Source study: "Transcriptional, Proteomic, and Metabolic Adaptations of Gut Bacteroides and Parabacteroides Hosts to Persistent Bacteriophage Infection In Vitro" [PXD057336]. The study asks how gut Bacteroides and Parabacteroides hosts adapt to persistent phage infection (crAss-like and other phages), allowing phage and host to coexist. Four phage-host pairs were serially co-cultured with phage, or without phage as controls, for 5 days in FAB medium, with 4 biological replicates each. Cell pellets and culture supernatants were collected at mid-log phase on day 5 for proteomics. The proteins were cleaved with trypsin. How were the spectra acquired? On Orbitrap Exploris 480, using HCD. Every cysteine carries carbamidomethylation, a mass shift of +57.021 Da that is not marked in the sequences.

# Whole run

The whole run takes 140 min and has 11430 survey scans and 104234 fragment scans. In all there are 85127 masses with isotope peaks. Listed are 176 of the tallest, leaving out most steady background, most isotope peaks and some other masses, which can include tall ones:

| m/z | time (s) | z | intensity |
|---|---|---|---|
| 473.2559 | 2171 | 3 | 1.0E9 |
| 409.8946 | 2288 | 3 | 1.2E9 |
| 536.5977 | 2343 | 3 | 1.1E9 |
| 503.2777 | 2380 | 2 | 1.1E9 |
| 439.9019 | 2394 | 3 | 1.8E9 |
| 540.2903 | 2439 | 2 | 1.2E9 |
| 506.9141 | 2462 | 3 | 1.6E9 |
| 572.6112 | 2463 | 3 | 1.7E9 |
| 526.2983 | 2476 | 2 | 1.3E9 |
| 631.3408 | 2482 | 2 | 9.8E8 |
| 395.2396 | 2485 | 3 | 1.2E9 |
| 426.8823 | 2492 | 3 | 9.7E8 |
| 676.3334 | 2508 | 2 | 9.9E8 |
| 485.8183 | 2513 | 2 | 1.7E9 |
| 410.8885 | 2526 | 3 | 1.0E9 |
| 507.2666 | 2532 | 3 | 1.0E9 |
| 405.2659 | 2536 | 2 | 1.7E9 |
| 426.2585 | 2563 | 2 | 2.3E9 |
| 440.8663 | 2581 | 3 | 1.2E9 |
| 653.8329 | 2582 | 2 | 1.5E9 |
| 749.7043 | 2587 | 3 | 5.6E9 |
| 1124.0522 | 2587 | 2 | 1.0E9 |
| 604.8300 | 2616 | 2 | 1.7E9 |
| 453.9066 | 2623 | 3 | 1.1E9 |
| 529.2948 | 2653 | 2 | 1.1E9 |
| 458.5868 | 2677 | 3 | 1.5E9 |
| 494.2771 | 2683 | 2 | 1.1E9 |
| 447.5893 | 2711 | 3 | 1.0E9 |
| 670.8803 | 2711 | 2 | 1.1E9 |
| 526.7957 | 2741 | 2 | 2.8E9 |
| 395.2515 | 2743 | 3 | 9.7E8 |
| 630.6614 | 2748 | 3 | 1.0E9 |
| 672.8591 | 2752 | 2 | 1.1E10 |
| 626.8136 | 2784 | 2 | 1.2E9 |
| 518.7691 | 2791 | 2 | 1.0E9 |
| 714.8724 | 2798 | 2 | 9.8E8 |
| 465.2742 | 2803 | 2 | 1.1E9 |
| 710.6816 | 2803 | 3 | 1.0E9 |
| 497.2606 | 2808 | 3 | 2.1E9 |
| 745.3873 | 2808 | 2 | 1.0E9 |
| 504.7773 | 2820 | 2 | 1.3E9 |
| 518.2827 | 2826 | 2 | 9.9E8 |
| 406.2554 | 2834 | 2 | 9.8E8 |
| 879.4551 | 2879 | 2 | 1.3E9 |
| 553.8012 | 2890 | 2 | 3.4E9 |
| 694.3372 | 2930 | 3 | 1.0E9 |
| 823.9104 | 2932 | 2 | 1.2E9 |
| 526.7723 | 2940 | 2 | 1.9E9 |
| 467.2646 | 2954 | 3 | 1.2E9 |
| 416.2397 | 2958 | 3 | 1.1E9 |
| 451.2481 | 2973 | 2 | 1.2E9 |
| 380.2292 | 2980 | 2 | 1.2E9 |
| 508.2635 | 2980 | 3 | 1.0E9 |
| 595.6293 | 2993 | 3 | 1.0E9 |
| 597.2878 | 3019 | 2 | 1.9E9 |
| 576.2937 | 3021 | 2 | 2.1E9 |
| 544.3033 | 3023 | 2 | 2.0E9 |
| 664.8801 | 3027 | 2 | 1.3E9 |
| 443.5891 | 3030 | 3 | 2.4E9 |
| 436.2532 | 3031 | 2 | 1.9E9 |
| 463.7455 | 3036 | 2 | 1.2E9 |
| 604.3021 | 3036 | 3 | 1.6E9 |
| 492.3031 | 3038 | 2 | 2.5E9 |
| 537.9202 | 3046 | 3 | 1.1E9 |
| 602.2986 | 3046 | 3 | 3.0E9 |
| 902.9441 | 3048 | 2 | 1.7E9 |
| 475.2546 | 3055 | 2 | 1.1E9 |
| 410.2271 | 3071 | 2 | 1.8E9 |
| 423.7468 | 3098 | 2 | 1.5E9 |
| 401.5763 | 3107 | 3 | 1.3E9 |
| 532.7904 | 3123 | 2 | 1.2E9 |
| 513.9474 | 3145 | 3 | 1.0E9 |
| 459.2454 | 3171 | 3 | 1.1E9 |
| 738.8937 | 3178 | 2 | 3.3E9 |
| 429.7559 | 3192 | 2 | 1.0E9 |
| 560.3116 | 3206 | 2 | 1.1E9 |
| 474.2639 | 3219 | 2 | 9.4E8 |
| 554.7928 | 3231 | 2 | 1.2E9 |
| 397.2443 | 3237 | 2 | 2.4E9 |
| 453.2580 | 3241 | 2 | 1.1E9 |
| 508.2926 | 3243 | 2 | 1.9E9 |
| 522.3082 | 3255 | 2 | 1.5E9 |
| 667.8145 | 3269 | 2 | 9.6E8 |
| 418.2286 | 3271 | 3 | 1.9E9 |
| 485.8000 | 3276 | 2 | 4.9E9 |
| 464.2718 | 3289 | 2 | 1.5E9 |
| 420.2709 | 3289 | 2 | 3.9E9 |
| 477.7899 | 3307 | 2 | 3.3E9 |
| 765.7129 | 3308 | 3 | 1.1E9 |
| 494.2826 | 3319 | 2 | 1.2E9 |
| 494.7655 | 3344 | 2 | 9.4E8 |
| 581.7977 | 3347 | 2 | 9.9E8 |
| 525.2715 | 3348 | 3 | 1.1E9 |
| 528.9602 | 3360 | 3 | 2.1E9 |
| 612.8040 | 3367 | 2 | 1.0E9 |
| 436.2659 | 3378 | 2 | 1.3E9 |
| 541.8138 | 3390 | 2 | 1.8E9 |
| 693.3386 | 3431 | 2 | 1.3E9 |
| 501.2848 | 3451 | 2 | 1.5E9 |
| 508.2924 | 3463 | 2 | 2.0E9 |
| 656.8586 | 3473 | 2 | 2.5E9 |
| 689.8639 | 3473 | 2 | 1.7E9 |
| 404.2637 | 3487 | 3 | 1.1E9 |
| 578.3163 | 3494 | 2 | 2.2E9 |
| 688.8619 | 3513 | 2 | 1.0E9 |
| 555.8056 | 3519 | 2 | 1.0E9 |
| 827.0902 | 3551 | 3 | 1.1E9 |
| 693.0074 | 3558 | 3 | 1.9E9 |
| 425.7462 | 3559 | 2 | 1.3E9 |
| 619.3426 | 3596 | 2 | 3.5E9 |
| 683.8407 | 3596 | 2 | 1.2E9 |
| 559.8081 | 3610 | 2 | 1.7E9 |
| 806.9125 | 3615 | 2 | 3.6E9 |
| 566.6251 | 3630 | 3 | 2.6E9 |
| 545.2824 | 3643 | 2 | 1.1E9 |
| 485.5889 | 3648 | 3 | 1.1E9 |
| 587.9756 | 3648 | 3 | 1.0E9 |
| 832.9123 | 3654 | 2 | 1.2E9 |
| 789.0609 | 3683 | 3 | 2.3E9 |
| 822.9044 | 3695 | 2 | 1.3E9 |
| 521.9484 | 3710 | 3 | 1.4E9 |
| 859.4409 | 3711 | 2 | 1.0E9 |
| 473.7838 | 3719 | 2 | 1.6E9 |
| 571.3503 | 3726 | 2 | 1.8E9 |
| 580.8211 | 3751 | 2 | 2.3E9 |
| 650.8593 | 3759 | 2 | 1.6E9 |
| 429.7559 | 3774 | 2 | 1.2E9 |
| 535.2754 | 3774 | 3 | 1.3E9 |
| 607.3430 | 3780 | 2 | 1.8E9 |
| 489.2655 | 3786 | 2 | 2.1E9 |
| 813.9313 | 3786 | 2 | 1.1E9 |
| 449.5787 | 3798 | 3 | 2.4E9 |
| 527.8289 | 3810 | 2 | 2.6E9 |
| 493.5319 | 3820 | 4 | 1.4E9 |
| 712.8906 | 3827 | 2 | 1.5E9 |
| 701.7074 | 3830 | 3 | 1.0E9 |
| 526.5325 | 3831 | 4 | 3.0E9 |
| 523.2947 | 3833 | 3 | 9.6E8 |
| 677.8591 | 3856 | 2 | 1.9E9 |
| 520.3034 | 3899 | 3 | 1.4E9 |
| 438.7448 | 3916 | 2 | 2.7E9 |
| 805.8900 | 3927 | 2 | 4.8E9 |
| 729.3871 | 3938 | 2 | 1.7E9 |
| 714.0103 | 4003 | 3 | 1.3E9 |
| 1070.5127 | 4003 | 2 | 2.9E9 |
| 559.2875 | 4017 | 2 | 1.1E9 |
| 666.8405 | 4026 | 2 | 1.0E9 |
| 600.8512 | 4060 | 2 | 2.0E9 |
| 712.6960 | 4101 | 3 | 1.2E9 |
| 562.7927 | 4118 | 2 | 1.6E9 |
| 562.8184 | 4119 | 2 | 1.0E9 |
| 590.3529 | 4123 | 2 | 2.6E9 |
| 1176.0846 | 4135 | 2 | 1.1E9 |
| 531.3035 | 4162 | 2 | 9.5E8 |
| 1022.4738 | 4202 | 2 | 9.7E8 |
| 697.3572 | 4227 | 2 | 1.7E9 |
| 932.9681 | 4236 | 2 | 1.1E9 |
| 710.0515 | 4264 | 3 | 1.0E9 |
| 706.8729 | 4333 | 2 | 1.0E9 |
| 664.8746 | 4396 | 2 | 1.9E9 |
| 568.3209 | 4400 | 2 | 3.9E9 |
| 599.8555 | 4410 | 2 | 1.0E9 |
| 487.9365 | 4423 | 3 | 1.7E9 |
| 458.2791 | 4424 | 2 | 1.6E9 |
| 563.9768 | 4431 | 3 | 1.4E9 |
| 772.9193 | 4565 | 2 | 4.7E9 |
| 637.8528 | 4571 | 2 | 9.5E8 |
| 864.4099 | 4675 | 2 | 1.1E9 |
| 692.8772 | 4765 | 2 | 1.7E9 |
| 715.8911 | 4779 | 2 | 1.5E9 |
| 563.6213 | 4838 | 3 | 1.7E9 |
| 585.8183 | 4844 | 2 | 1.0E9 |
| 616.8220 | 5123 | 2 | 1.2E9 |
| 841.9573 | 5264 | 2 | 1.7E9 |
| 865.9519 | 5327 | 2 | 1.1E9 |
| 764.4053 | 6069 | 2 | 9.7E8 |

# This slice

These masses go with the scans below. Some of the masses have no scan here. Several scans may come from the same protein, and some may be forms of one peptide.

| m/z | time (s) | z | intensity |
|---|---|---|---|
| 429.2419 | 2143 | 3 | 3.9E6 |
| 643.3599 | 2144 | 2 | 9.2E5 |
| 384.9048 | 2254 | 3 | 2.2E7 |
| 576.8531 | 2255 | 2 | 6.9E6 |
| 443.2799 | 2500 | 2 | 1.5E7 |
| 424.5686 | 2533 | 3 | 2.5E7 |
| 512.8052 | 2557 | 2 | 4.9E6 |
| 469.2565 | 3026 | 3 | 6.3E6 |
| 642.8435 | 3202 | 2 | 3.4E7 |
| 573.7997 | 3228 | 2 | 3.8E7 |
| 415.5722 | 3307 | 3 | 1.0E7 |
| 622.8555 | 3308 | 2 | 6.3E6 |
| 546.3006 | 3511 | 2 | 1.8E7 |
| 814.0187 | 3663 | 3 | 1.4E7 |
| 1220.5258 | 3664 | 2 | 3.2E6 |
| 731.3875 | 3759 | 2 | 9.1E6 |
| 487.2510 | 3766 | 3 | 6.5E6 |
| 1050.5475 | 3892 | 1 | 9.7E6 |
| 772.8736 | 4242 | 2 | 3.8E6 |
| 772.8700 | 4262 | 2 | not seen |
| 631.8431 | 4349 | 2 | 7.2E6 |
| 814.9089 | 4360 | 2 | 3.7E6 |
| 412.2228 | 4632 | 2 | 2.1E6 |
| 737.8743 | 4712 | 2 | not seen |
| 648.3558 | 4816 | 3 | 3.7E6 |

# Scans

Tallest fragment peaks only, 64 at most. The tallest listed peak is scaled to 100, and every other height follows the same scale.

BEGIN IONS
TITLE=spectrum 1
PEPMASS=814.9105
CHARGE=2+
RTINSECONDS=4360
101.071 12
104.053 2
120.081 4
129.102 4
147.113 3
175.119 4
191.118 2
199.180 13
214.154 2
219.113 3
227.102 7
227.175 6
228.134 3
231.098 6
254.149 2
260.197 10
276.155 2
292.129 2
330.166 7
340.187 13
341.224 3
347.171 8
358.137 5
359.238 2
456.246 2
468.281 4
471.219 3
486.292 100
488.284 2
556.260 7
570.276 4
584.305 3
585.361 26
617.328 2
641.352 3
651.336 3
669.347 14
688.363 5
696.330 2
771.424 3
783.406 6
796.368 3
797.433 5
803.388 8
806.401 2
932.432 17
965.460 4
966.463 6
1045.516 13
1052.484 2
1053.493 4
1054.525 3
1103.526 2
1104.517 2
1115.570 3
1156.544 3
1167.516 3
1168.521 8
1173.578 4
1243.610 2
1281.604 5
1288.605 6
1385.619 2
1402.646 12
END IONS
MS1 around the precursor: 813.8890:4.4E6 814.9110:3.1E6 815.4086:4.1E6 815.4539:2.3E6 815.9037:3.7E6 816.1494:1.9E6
First choice: IINDQLEDAEEAIR
How sure: 99%
Source protein: DNA polymerase III subunit alpha (DWZ95_05860, A0A415NCJ7, Bacteroides intestinalis)
What each peak is: y1 = 175.119, y3 = 359.238, y4 = 488.284, y5 = 617.328, y6 = 688.363, y7 = 803.388, y8 = 932.432, y9 = 1045.516, y10 = 1173.578, y11 = 1288.605, y12 = 1402.646, b2 = 227.175, b4 = 456.246, b5 = 584.305, y10-NH3 = 1156.544, y12-NH3 = 1385.619, a2 = 199.180, precursor-NH3++ = 806.401, internal-NDQ = 358.137, internal-INDQ = 471.219, imm. Q = 101.071

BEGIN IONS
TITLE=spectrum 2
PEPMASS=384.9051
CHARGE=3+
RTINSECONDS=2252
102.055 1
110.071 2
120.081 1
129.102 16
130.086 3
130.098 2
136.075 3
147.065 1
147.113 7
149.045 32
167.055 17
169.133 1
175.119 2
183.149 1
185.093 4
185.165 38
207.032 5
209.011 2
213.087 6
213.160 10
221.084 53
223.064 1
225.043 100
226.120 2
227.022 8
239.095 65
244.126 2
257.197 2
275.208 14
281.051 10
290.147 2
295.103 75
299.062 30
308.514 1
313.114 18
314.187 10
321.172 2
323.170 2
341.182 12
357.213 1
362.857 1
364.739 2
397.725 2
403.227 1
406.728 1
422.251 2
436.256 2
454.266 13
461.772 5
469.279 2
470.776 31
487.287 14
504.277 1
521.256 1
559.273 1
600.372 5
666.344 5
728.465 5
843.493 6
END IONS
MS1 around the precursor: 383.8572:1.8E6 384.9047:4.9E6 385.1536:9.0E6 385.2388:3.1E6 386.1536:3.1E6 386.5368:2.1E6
First choice: LVPDKIPDKK
How sure: 99%
Source protein: DNA polymerase III subunit alpha (DWZ95_05860, A0A415NCJ7, Bacteroides intestinalis)
What each peak is: y1 = 147.113, y2 = 275.208, y4 = 487.287, y5 = 600.372, y6 = 728.465, y6++ = 364.739, y7 = 843.493, y7++ = 422.251, y8++ = 470.776, y8+++ = 314.187, b2 = 213.160, y1-H2O = 129.102, y1-NH3 = 130.086, y2-H2O = 257.197, y4-H2O = 469.279, y8-H2O++ = 461.772, a2 = 185.165, internal-PDK = 341.182, internal-DKI = 357.213, internal-PDKI = 454.266, internal-PDKIPD = 666.344

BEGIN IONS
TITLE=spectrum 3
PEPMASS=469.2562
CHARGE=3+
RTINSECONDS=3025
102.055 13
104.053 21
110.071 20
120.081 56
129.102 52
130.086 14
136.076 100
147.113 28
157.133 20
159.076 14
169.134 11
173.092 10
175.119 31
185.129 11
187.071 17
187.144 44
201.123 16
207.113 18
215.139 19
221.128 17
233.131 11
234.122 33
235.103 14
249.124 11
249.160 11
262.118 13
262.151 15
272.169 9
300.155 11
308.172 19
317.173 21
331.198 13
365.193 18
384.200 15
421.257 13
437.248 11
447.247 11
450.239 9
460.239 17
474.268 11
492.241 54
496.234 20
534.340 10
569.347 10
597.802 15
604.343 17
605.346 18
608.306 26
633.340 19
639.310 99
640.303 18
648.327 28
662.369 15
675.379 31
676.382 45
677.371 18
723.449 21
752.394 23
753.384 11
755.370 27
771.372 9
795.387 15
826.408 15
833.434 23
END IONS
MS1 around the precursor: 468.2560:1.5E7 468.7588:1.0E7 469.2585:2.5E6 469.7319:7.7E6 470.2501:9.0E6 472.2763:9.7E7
First choice: VAHIITYGTMATK
How sure: 99%
Source protein: DNA polymerase III subunit alpha (DWZ95_05860, A0A415NCJ7, Bacteroides intestinalis)
What each peak is: y1 = 147.113, y4 = 450.239, y6 = 608.306, y7 = 771.372, b3 = 308.172, b4 = 421.257, b5 = 534.340, y1-H2O = 129.102, y1-NH3 = 130.086, imm. M = 104.053, imm. H = 110.071, imm. Y = 136.076
Likely interfering peptide: ADIFTESR (2+, m/z 469.74): y1 = 175.119, b2 = 187.071, y2 = 262.151, b3 = 300.155, y4 = 492.241, y5 = 639.310, y6 = 752.394

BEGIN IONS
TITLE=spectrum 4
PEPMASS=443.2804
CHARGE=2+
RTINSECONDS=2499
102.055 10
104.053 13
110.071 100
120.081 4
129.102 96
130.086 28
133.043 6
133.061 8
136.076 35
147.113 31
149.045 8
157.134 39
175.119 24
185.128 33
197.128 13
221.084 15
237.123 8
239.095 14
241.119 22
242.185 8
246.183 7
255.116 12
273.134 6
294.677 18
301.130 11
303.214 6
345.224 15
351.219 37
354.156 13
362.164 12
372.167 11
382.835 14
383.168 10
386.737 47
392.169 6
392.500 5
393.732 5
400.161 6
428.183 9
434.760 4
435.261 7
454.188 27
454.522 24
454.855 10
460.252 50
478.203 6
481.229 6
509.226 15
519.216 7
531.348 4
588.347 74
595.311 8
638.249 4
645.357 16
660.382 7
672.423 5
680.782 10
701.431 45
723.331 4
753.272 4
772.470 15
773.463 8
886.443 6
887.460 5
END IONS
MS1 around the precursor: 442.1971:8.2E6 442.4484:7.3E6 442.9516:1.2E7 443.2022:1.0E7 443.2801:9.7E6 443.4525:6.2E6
First choice: LAIKDVAR
How sure: 99%
Source protein: DNA polymerase III subunit alpha (DWZ95_05860, A0A415NCJ7, Bacteroides intestinalis)
What each peak is: y1 = 175.119, y3 = 345.224, y4 = 460.252, y5 = 588.347, y5++ = 294.677, y6 = 701.431, y6++ = 351.219, y7 = 772.470, y7++ = 386.737, b2 = 185.128, a2 = 157.134

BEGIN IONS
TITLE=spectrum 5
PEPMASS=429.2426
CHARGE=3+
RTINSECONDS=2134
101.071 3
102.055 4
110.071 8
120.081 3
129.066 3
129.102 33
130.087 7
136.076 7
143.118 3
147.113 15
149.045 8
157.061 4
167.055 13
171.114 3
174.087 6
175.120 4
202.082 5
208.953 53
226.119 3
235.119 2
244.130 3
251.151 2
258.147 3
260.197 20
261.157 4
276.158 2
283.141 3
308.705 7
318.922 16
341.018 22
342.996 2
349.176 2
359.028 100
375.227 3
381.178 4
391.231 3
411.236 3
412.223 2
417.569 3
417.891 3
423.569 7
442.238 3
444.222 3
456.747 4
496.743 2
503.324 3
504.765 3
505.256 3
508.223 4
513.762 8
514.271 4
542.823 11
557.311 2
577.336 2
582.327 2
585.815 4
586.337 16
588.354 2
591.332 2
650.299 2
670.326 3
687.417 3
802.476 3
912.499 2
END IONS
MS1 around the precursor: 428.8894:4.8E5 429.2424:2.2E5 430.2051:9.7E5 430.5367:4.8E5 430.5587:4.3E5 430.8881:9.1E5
First choice: NSGPKGEIKDLK
How sure: 95%
Source protein: DNA polymerase III subunit alpha (DWZ95_05860, A0A415NCJ7, Bacteroides intestinalis)
What each peak is: y1 = 147.113, y2 = 260.197, y3 = 375.227, y4 = 503.324, y5++ = 308.705, y7 = 802.476, y10++ = 542.823, y11++ = 586.337, y11+++ = 391.231, b2 = 202.082, b7 = 670.326, b10++ = 513.762, y1-H2O = 129.102, y1-NH3 = 130.087, y11-H2O++ = 577.336, b10-H2O++ = 504.765, b10-NH3++ = 505.256, a2 = 174.087, precursor-NH3+++ = 423.569, imm. E = 102.055

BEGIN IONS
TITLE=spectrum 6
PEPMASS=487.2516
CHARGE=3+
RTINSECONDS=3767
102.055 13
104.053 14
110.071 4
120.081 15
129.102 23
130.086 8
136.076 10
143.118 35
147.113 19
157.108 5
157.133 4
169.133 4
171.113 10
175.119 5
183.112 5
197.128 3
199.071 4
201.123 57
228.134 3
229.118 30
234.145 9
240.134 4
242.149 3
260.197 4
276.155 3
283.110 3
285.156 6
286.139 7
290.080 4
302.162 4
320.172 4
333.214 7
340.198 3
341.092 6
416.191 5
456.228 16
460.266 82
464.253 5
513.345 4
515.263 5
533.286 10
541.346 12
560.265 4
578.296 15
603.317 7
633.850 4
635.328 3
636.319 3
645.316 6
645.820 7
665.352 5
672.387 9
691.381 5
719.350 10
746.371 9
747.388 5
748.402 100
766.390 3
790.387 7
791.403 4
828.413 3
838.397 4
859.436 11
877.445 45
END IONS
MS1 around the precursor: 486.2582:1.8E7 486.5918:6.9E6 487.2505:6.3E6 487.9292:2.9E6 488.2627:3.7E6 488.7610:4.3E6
First choice: GIAVTDHGNMFGIK
How sure: 90%
Source protein: DNA polymerase III subunit alpha (DWZ95_05860, A0A415NCJ7, Bacteroides intestinalis)
What each peak is: y1 = 147.113, y2 = 260.197, y7 = 766.390, y10++ = 560.265, y12++ = 645.316, b2 = 171.113, b3 = 242.149, y1-H2O = 129.102, y1-NH3 = 130.086, y5-NH3 = 578.296, y12-H2O++ = 636.319, a2 = 143.118, imm. M = 104.053, imm. H = 110.071, imm. F = 120.081, y12++ isotope = 645.820

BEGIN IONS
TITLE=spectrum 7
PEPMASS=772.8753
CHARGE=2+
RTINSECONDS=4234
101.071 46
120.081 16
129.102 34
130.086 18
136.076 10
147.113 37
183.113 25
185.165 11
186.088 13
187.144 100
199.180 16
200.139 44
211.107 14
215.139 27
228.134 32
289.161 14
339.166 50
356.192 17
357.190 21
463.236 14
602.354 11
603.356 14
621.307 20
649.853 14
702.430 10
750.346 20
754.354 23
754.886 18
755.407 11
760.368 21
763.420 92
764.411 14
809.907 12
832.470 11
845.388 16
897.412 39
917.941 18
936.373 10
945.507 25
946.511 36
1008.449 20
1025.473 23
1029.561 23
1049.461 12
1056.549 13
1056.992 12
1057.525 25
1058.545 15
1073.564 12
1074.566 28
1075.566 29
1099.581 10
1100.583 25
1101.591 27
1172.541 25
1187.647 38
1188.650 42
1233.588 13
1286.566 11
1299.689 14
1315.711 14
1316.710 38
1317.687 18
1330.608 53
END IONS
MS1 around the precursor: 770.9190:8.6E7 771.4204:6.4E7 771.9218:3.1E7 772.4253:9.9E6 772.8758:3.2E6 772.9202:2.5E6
First choice: TIGTFQFESAGMQK
How sure: 99%
Source protein: DNA polymerase III subunit alpha (DWZ95_05860, A0A415NCJ7, Bacteroides intestinalis)
What each peak is: y1 = 147.113, y4 = 463.236, y6 = 621.307, y7 = 750.346, y8 = 897.412, y9 = 1025.473, y10 = 1172.541, y12 = 1330.608, b2 = 215.139, y1-H2O = 129.102, y1-NH3 = 130.086, y9-NH3 = 1008.449, a2 = 187.144, imm. Q = 101.071, imm. F = 120.081

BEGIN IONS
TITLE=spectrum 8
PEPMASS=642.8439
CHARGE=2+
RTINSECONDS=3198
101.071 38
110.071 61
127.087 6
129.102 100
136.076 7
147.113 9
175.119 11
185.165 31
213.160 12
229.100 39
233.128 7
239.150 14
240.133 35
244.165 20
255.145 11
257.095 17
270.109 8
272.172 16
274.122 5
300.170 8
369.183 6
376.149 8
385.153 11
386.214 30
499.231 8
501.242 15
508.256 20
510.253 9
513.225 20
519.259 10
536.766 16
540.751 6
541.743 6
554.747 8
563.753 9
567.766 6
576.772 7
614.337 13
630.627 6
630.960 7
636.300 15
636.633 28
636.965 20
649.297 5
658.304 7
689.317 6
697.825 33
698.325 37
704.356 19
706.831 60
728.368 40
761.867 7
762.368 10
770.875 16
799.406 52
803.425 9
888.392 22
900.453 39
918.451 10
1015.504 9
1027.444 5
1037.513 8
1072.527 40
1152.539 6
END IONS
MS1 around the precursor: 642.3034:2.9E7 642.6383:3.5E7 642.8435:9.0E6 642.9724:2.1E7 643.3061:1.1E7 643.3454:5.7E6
First choice: VLGPDVNESNLK
How sure: 99%
Source protein: DNA polymerase III subunit alpha (DWZ95_05860, A0A415NCJ7, Bacteroides intestinalis)
What each peak is: y1 = 147.113, y6 = 704.356, y7 = 803.425, y8 = 918.451, y9 = 1015.504, y9++ = 508.256, y10 = 1072.527, y10++ = 536.766, b2 = 213.160, y1-H2O = 129.102, a2 = 185.165

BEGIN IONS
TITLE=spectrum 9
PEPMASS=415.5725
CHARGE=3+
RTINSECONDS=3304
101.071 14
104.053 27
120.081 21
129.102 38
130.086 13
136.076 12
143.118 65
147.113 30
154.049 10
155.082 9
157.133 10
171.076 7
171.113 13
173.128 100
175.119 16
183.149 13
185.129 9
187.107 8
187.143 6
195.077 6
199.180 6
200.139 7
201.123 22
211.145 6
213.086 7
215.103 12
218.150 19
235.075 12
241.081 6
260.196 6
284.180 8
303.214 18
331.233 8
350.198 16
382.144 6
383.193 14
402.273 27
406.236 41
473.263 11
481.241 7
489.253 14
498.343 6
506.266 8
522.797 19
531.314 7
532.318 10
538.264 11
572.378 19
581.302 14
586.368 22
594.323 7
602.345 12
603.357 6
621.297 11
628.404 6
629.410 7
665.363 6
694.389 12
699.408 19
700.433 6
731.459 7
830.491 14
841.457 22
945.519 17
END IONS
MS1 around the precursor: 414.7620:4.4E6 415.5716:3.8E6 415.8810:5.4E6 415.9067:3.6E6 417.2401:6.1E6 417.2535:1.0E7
First choice: TVVDMISRPVK
How sure: 99%
Source protein: DNA polymerase III subunit alpha (DWZ95_05860, A0A415NCJ7, Bacteroides intestinalis)
What each peak is: y1 = 147.113, y5 = 586.368, y7 = 830.491, y8 = 945.519, y8++ = 473.263, y9++ = 522.797, b2 = 201.123, y1-H2O = 129.102, y1-NH3 = 130.086, a2 = 173.128, imm. M = 104.053

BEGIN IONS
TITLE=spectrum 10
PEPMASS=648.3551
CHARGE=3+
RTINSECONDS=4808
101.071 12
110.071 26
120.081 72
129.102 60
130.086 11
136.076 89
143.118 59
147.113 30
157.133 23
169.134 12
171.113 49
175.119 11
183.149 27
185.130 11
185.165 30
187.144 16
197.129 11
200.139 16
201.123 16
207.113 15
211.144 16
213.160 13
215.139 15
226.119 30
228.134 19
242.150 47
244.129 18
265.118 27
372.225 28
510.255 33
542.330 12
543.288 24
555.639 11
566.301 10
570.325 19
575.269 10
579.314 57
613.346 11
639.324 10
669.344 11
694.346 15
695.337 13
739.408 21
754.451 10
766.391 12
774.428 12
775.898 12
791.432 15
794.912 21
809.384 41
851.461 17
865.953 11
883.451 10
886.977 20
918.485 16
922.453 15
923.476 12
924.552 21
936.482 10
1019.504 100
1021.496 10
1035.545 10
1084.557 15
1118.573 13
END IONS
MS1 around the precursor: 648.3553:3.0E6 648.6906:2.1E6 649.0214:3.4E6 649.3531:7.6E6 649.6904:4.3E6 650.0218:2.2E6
First choice: GLALNIDKVPIDDPATYK
How sure: 99%
Source protein: DNA polymerase III subunit alpha (DWZ95_05860, A0A415NCJ7, Bacteroides intestinalis)
What each peak is: y1 = 147.113, y5 = 579.314, y6 = 694.346, y8 = 922.453, y9 = 1019.504, y9++ = 510.255, y10 = 1118.573, y14++ = 794.912, y15++ = 851.461, y16++ = 886.977, b2 = 171.113, b3 = 242.150, b9 = 924.552, y1-H2O = 129.102, y1-NH3 = 130.086, a2 = 143.118, internal-LA-CO = 157.133, internal-VP-CO = 169.134, internal-PI-CO = 183.149, internal-LA = 185.130, internal-VP = 197.129, internal-LN-CO = 200.139, internal-PI = 211.144, internal-LN = 228.134, internal-DK = 244.129, internal-TY = 265.118, imm. Y = 136.076

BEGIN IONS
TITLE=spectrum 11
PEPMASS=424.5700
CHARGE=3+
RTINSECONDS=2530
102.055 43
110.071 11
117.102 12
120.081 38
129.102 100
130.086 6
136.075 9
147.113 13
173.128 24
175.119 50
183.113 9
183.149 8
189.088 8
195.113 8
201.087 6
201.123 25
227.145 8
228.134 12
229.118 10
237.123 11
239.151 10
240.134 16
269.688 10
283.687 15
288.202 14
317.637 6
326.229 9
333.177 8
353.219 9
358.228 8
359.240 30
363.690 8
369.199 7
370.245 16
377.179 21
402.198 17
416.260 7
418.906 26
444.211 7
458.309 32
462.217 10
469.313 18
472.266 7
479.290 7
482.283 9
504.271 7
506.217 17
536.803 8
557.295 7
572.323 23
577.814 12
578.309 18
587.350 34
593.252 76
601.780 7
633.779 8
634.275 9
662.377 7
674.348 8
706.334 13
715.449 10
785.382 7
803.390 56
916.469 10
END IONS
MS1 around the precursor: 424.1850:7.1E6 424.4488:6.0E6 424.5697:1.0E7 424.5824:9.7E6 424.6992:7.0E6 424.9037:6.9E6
First choice: VQKLPLSESDR
How sure: 99%
Source protein: DNA polymerase III subunit alpha (DWZ95_05860, A0A415NCJ7, Bacteroides intestinalis)
What each peak is: y1 = 175.119, y3 = 377.179, y4 = 506.217, y5 = 593.252, y6 = 706.334, y7 = 803.390, y7++ = 402.198, y8 = 916.469, b2 = 228.134, b4 = 469.313, b5++ = 283.687, y7-H2O = 785.382, y10-H2O++ = 577.814, y10-NH3++ = 578.309, internal-QKL = 370.245, imm. E = 102.055
Likely interfering peptide: KADLEKEVALR (3+, m/z 424.58): y2 = 288.202, y3 = 359.240, y4 = 458.309, b5 = 557.295, y5 = 587.350, y6 = 715.449

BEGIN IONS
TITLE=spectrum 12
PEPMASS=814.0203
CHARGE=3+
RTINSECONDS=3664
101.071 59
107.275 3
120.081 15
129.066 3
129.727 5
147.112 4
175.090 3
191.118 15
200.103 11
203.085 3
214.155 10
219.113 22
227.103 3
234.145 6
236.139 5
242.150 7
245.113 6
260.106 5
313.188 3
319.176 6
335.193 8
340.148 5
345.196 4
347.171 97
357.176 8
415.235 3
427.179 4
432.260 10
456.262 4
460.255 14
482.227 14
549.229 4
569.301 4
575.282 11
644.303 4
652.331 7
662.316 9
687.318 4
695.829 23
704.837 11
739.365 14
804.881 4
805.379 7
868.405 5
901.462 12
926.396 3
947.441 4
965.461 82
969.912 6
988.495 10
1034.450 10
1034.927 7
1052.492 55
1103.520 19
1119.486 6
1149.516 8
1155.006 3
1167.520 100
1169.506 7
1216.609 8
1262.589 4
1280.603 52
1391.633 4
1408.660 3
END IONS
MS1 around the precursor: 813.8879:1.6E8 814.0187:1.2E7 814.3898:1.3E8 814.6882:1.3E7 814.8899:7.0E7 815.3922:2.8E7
First choice: MAGIESGEIACDDKEAELADCR
How sure: 90%
Source protein: DNA polymerase III subunit alpha (DWZ95_05860, A0A415NCJ7, Bacteroides intestinalis)
What each peak is: y16++ = 926.396, y17++ = 969.912, y21++ = 1155.006, b2 = 203.085, b3 = 260.106, b11 = 1119.486, a2 = 175.090
Likely interfering peptide: FAQIDSPESGIM[Oxidation]TSK (2+, m/z 813.89): y1 = 147.112, b2 = 219.113, y2 = 234.145, y3 = 335.193, b3 = 347.171, b4 = 460.255, y4 = 482.227, b5 = 575.282, y6 = 652.331, b6 = 662.316, y7 = 739.365, y8 = 868.405, y9 = 965.461, y10 = 1052.492, y11 = 1167.520, y12 = 1280.603, y13 = 1408.660

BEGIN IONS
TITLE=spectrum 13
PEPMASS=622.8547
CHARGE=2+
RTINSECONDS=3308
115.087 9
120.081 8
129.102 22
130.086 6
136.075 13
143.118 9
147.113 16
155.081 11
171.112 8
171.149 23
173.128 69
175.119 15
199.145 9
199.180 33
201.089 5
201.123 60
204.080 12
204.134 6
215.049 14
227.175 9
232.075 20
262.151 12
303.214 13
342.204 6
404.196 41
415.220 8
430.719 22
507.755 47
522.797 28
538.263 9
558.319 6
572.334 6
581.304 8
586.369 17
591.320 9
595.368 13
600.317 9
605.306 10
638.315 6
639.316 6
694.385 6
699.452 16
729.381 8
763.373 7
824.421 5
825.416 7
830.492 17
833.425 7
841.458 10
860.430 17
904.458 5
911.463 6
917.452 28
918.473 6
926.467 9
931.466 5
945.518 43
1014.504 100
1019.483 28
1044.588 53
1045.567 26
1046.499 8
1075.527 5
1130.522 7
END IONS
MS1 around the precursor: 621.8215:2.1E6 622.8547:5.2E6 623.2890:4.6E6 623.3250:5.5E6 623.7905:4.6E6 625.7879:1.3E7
The same neutral mass as scan 9, in a different charge state and at about the same time. Recurring here: scan 9's b2, y1, y5, y7, y8 and y9++.
First choice: TVVDMISRPVK
How sure: 99%
Source protein: DNA polymerase III subunit alpha (DWZ95_05860, A0A415NCJ7, Bacteroides intestinalis)
What each peak is: y1 = 147.113, y5 = 586.369, y6 = 699.452, y7 = 830.492, y8 = 945.518, y9 = 1044.588, y9++ = 522.797, y10++ = 572.334, b2 = 201.123, b4 = 415.220, y1-H2O = 129.102, y1-NH3 = 130.086, a2 = 173.128
Likely interfering peptide: GLSM[Oxidation]FIYDKR (2+, m/z 623.32): b2 = 171.112, y1 = 175.119, y2 = 303.214, y4 = 581.304, y5 = 694.385, y6 = 841.458, y8 = 1075.527

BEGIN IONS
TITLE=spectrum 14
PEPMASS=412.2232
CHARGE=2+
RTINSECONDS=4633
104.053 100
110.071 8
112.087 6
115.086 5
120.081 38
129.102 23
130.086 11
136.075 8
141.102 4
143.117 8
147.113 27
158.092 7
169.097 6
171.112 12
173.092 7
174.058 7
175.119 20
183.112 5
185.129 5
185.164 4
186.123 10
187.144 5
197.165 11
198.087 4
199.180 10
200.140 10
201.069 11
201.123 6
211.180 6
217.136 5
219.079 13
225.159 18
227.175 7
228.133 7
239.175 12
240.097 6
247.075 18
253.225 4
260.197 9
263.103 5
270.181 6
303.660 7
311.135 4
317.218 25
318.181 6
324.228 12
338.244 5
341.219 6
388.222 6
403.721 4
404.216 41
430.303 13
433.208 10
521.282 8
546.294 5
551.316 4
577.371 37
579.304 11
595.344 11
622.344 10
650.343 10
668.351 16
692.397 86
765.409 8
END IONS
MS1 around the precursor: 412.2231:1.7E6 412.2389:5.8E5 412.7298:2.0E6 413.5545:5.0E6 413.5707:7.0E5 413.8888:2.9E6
First choice: MDFLGLK
How sure: 99%
Source protein: DNA polymerase III subunit alpha (DWZ95_05860, A0A415NCJ7, Bacteroides intestinalis)
What each peak is: y1 = 147.113, y2 = 260.197, y3 = 317.218, y4 = 430.303, y5 = 577.371, y6 = 692.397, b2 = 247.075, y1-H2O = 129.102, y1-NH3 = 130.086, a2 = 219.079, internal-LG-CO = 143.117, internal-LG = 171.112, internal-DF = 263.103, internal-FLG = 318.181, internal-DFLG = 433.208, imm. M = 104.053, imm. F = 120.081

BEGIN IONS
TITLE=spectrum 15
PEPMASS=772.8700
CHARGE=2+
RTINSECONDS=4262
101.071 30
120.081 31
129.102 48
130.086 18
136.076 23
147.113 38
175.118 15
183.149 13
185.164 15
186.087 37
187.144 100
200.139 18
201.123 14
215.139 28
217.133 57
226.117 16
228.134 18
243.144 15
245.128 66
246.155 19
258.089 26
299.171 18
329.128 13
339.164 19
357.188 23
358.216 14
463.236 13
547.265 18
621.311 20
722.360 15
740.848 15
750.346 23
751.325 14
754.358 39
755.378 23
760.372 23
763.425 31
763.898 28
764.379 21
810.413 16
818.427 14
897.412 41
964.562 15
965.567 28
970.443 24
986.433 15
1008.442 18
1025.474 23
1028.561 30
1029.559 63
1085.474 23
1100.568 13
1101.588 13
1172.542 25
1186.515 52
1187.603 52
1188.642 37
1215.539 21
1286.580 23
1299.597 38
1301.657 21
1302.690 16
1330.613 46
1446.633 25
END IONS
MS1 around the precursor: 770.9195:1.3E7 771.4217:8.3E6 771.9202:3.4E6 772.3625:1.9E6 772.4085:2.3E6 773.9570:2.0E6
Same precursor as scan 7 and at about the same time. The peaks in common include scan 7's b2, y1, y4, y7, y8, y9, y10 and y12.
First choice: TIGTFQFESAGMQK
How sure: 90%
Source protein: DNA polymerase III subunit alpha (DWZ95_05860, A0A415NCJ7, Bacteroides intestinalis)
What each peak is: y1 = 147.113, y4 = 463.236, y7 = 750.346, y8 = 897.412, y9 = 1025.474, y10 = 1172.542, y12 = 1330.613, b2 = 215.139, y1-H2O = 129.102, y1-NH3 = 130.086, y9-NH3 = 1008.442, a2 = 187.144, imm. Q = 101.071, imm. F = 120.081

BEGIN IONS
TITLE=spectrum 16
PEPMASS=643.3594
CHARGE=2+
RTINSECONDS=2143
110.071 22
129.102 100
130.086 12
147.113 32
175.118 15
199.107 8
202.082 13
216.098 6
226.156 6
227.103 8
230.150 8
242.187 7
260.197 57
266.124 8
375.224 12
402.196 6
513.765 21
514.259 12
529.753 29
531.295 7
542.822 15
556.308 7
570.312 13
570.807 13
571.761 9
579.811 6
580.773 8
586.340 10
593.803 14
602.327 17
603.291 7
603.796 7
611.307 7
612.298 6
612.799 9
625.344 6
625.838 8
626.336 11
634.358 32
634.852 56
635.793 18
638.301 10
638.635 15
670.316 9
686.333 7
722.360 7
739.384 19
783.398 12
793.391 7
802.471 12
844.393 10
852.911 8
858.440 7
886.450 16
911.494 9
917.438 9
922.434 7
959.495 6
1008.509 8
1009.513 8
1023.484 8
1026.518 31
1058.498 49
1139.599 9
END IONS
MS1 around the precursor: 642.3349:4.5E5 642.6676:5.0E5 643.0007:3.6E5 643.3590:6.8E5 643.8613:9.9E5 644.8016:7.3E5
Same neutral mass as scan 5, in a different charge state and at about the same time. Recurring here: that scan's b7, b10++, y1, y2, y3, y7, y10++ and y11++.
First choice: NSGPKGEIKDLK
How sure: 95%
Also possible: NSGPKAEVKDLK 5%
Different peptides fit this precursor.
Source protein: DNA polymerase III subunit alpha (DWZ95_05860, A0A415NCJ7, Bacteroides intestinalis)
What each peak is (best match): y1 = 147.113, y2 = 260.197, y3 = 375.224, y7 = 802.471, y10++ = 542.822, y11++ = 586.340, b2 = 202.082, b7 = 670.316, b8 = 783.398, b9 = 911.494, b10 = 1026.518, b10++ = 513.765, b11 = 1139.599, b11++ = 570.312, y1-H2O = 129.102, y1-NH3 = 130.086, y2-H2O = 242.187, b10-H2O = 1008.509, precursor-H2O++ = 634.358, precursor-NH3++ = 634.852, b10-H2O isotope = 1009.513
Likely interfering peptide: TKGDFHAENIR (2+, m/z 644.33): y1 = 175.118, b2 = 230.150, b4 = 402.196, y5 = 602.327, y6 = 739.384, y7 = 886.450, y9 = 1058.498

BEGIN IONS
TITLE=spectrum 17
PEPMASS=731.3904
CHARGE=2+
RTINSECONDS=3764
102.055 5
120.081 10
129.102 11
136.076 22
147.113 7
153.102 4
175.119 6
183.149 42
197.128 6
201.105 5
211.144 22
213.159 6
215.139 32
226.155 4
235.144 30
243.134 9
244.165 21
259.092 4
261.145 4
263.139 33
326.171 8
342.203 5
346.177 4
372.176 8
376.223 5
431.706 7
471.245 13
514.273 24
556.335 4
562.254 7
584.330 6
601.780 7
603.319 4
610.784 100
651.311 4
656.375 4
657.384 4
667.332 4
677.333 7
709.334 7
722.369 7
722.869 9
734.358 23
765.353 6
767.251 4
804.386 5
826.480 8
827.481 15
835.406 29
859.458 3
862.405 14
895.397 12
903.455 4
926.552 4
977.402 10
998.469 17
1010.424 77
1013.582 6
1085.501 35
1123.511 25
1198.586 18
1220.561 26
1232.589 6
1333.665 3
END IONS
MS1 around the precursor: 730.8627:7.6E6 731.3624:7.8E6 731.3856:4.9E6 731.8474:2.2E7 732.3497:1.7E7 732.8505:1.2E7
First choice: KPIEYDIPVMEK
How sure: 90%
Source protein: DNA polymerase III subunit alpha (DWZ95_05860, A0A415NCJ7, Bacteroides intestinalis)
What each peak is: y1 = 147.113, y5 = 603.319, y11 = 1333.665, y11++ = 667.332, b2 = 226.155, b7 = 859.458, y1-H2O = 129.102, precursor-H2O++ = 722.369, precursor-NH3++ = 722.869, imm. E = 102.055, imm. Y = 136.076
Likely interfering peptide: VYLSYTGYPGGQR (2+, m/z 730.86): y1 = 175.119, b2 = 263.139, b3 = 376.223, y5 = 514.273, y6 = 677.333, y7 = 734.358, y8 = 835.406, y9 = 998.469, y10 = 1085.501, y11 = 1198.586

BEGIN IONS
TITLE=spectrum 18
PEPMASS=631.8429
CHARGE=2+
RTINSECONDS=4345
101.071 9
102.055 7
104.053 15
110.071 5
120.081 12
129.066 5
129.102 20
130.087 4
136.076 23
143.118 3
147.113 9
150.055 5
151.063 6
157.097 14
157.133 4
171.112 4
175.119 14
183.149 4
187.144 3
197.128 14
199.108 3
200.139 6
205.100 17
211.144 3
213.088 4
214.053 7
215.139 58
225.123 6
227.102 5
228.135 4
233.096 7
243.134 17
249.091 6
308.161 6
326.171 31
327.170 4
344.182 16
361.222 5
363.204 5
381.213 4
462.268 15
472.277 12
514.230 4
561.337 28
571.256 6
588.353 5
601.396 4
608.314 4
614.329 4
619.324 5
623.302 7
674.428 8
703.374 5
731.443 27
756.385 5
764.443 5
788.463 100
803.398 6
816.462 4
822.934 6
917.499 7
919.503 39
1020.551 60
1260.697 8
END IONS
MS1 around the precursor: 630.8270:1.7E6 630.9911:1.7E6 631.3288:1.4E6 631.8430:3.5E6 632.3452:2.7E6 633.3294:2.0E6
First choice: EITMGGIVTSVR
How sure: 99%
Source protein: DNA polymerase III subunit alpha (DWZ95_05860, A0A415NCJ7, Bacteroides intestinalis)
What each peak is: y1 = 175.119, y3 = 361.222, y4 = 462.268, y5 = 561.337, y7 = 731.443, y8 = 788.463, y9 = 919.503, y10 = 1020.551, b2 = 243.134, b3 = 344.182, b2-H2O = 225.123, b3-H2O = 326.171, b5-H2O = 514.230, b6-H2O = 571.256, a1 = 102.055, a2 = 215.139, internal-GI-CO = 143.118, internal-GI = 171.112, internal-TM-CO = 205.100, internal-GGI = 228.135, internal-TM = 233.096, imm. M = 104.053

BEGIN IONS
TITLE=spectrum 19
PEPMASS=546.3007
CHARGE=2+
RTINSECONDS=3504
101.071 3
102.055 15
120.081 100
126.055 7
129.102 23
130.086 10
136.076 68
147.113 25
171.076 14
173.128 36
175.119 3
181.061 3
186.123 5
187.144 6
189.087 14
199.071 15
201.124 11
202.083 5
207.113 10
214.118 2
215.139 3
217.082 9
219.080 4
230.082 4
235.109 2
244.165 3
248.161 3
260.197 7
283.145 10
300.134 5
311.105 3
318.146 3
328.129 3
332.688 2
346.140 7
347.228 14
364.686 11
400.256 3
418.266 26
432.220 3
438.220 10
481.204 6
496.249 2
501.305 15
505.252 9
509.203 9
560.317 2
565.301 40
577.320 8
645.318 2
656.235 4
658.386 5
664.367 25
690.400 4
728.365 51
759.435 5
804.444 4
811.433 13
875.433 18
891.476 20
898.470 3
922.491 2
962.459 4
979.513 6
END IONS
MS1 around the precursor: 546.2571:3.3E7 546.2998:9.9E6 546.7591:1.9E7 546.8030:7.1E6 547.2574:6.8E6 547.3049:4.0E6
First choice: SLSNITDITK
How sure: 99%
Source protein: DNA polymerase III subunit alpha (DWZ95_05860, A0A415NCJ7, Bacteroides intestinalis)
What each peak is: y1 = 147.113, y2 = 248.161, y5 = 577.320, y6 = 690.400, y7 = 804.444, y8 = 891.476, b2 = 201.124, y1-H2O = 129.102, y1-NH3 = 130.086, a2 = 173.128
Likely interfering peptide: ESFYM[Oxidation]ASLK (2+, m/z 546.26): b2 = 217.082, y2 = 260.197, y3 = 347.228, y4 = 418.266, y5 = 565.301, y6 = 728.365, y7 = 875.433, y8 = 962.459

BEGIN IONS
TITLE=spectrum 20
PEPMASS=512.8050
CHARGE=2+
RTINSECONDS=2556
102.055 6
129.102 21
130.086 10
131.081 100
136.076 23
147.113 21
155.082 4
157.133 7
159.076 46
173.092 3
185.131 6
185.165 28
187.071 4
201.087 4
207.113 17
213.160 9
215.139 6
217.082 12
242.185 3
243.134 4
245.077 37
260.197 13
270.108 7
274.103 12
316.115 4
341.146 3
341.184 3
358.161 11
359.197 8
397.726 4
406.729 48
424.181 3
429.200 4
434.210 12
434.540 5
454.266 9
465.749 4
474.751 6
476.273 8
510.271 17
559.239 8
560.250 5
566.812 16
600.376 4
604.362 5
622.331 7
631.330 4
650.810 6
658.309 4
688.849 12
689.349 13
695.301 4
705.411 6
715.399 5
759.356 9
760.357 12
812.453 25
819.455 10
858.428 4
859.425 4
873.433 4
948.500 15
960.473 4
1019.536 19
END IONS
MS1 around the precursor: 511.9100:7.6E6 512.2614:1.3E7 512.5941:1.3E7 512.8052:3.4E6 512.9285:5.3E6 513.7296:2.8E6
Against scan 2, the neutral mass is about 128.10 Da lighter. The peaks in common include that scan's b2 and y1. Shifted by that mass, divided by the ion's charge: scan 2's y4 to 359.197 (y3 here), y6 to 600.376 (y5 here), y7 to 715.399 (y6 here), y8++ to 406.729 (y7++ here).
First choice: LVPDKIPDK
How sure: 99%
Source protein: DNA polymerase III subunit alpha (DWZ95_05860, A0A415NCJ7, Bacteroides intestinalis)
What each peak is: y1 = 147.113, y3 = 359.197, y5 = 600.376, y6 = 715.399, y7 = 812.453, y7++ = 406.729, b2 = 213.160, y1-H2O = 129.102, y1-NH3 = 130.086, y3-H2O = 341.184, y4-H2O = 454.266, y7-H2O++ = 397.726, a2 = 185.165
Likely interfering peptide: SADELAENTKSELK (3+, m/z 512.26): b2 = 159.076, y2 = 260.197, b3 = 274.103, y4 = 476.273, y6 = 705.411, y7 = 819.455, y8 = 948.500, y9 = 1019.536

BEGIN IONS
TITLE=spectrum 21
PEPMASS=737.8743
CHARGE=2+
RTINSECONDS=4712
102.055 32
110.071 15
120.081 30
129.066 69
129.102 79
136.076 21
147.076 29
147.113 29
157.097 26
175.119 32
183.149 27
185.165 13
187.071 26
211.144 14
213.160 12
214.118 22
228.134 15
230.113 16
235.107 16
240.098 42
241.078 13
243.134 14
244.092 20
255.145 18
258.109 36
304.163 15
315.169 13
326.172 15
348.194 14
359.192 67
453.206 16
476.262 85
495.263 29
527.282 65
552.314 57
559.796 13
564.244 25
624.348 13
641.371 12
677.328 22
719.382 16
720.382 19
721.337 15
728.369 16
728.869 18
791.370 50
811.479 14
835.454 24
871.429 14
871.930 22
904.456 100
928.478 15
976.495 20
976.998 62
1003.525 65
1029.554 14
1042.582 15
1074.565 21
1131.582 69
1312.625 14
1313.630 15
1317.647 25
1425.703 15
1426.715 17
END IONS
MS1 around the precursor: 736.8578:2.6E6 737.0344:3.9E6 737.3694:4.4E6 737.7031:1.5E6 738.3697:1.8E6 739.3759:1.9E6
First choice: GVGEGAVLNIMEER picked at isotope +1
How sure: 99%
Source protein: DNA polymerase III subunit alpha (DWZ95_05860, A0A415NCJ7, Bacteroides intestinalis)
What each peak is: y1 = 175.119, y2 = 304.163, y4 = 564.244, y5 = 677.328, y6 = 791.370, y7 = 904.456, y8 = 1003.525, y9 = 1074.565, y10 = 1131.582, y12 = 1317.647, b2 = 157.097, b3 = 214.118, b6-H2O = 453.206, a2 = 129.102, precursor-H2O++ = 728.369, internal-GAV = 228.134, internal-EGA-H2O = 240.098, internal-GEG = 244.092, internal-EGA = 258.109, imm. E = 102.055, precursor-H2O++ isotope = 728.869

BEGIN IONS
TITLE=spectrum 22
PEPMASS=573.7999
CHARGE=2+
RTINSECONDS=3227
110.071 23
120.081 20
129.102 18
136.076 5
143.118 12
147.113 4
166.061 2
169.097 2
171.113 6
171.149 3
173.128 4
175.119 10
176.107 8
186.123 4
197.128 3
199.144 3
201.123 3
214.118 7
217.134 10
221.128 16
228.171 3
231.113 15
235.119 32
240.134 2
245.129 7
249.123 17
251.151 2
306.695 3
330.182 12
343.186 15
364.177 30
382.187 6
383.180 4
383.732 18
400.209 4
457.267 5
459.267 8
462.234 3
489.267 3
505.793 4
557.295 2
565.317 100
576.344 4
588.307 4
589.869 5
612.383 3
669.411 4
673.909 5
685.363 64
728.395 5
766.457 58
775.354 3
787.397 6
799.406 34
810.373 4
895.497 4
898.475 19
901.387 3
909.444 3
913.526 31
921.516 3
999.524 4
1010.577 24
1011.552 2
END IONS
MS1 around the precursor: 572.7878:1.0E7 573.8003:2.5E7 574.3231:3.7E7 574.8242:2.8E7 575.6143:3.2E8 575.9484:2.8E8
First choice: FTVNPEGNIR
How sure: 99%
Source protein: DNA polymerase III subunit alpha (DWZ95_05860, A0A415NCJ7, Bacteroides intestinalis)
What each peak is: y1 = 175.119, y4 = 459.267, y5 = 588.307, y6 = 685.363, y6++ = 343.186, y7 = 799.406, y7++ = 400.209, y8 = 898.475, y9 = 999.524, b2 = 249.123, b4 = 462.234, b2-H2O = 231.113, b3-H2O = 330.182, a2 = 221.128, imm. F = 120.081

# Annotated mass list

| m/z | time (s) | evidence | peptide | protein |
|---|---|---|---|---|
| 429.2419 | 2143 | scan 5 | NSGPKGEIKDLK | DNA polymerase III subunit alpha (A0A415NCJ7) |
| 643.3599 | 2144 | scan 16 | NSGPKGEIKDLK | DNA polymerase III subunit alpha (A0A415NCJ7) |
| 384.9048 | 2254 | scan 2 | LVPDKIPDKK | DNA polymerase III subunit alpha (A0A415NCJ7) |
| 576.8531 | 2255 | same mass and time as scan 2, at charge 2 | LVPDKIPDKK | DNA polymerase III subunit alpha (A0A415NCJ7) |
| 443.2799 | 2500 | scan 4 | LAIKDVAR | DNA polymerase III subunit alpha (A0A415NCJ7) |
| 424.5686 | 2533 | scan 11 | VQKLPLSESDR | DNA polymerase III subunit alpha (A0A415NCJ7) |
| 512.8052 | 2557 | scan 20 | LVPDKIPDK | DNA polymerase III subunit alpha (A0A415NCJ7) |
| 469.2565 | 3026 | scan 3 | VAHIITYGTMATK | DNA polymerase III subunit alpha (A0A415NCJ7) |
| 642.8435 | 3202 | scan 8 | VLGPDVNESNLK | DNA polymerase III subunit alpha (A0A415NCJ7) |
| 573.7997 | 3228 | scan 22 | FTVNPEGNIR | DNA polymerase III subunit alpha (A0A415NCJ7) |
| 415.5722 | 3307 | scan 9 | TVVDMISRPVK | DNA polymerase III subunit alpha (A0A415NCJ7) |
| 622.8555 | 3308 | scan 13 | TVVDMISRPVK | DNA polymerase III subunit alpha (A0A415NCJ7) |
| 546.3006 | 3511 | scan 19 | SLSNITDITK | DNA polymerase III subunit alpha (A0A415NCJ7) |
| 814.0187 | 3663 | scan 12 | MAGIESGEIACDDKEAELADCR | DNA polymerase III subunit alpha (A0A415NCJ7) |
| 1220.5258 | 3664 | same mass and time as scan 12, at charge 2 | MAGIESGEIACDDKEAELADCR | DNA polymerase III subunit alpha (A0A415NCJ7) |
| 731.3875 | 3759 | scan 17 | KPIEYDIPVMEK | DNA polymerase III subunit alpha (A0A415NCJ7) |
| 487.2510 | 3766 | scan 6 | GIAVTDHGNMFGIK | DNA polymerase III subunit alpha (A0A415NCJ7) |
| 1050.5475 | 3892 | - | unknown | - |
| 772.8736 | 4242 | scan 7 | TIGTFQFESAGMQK | DNA polymerase III subunit alpha (A0A415NCJ7) |
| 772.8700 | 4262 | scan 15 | TIGTFQFESAGMQK | DNA polymerase III subunit alpha (A0A415NCJ7) |
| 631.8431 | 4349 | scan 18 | EITMGGIVTSVR | DNA polymerase III subunit alpha (A0A415NCJ7) |
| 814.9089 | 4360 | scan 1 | IINDQLEDAEEAIR | DNA polymerase III subunit alpha (A0A415NCJ7) |
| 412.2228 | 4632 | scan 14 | MDFLGLK | DNA polymerase III subunit alpha (A0A415NCJ7) |
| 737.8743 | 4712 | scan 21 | GVGEGAVLNIMEER picked at isotope +1 | DNA polymerase III subunit alpha (A0A415NCJ7) |
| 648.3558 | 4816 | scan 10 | GLALNIDKVPIDDPATYK | DNA polymerase III subunit alpha (A0A415NCJ7) |

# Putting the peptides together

- Scans 1, 2, 3, 4, 5, 6, 7, 8, 9, 10, 11, 12, 13, 14, 15, 16, 17, 18, 19, 20, 21 and 22: 19 peptides of DNA polymerase III subunit alpha (DWZ95_05860, A0A415NCJ7, Bacteroides intestinalis). These scans cover residues 36-49, 59-70, 73-94, 192-205, 528-559, 563-572, 663-669, 686-703, 710-723, 762-773, 888-897, 909-930, 938-951, 1099-1110 and 1232-1242 of its 1264 residues.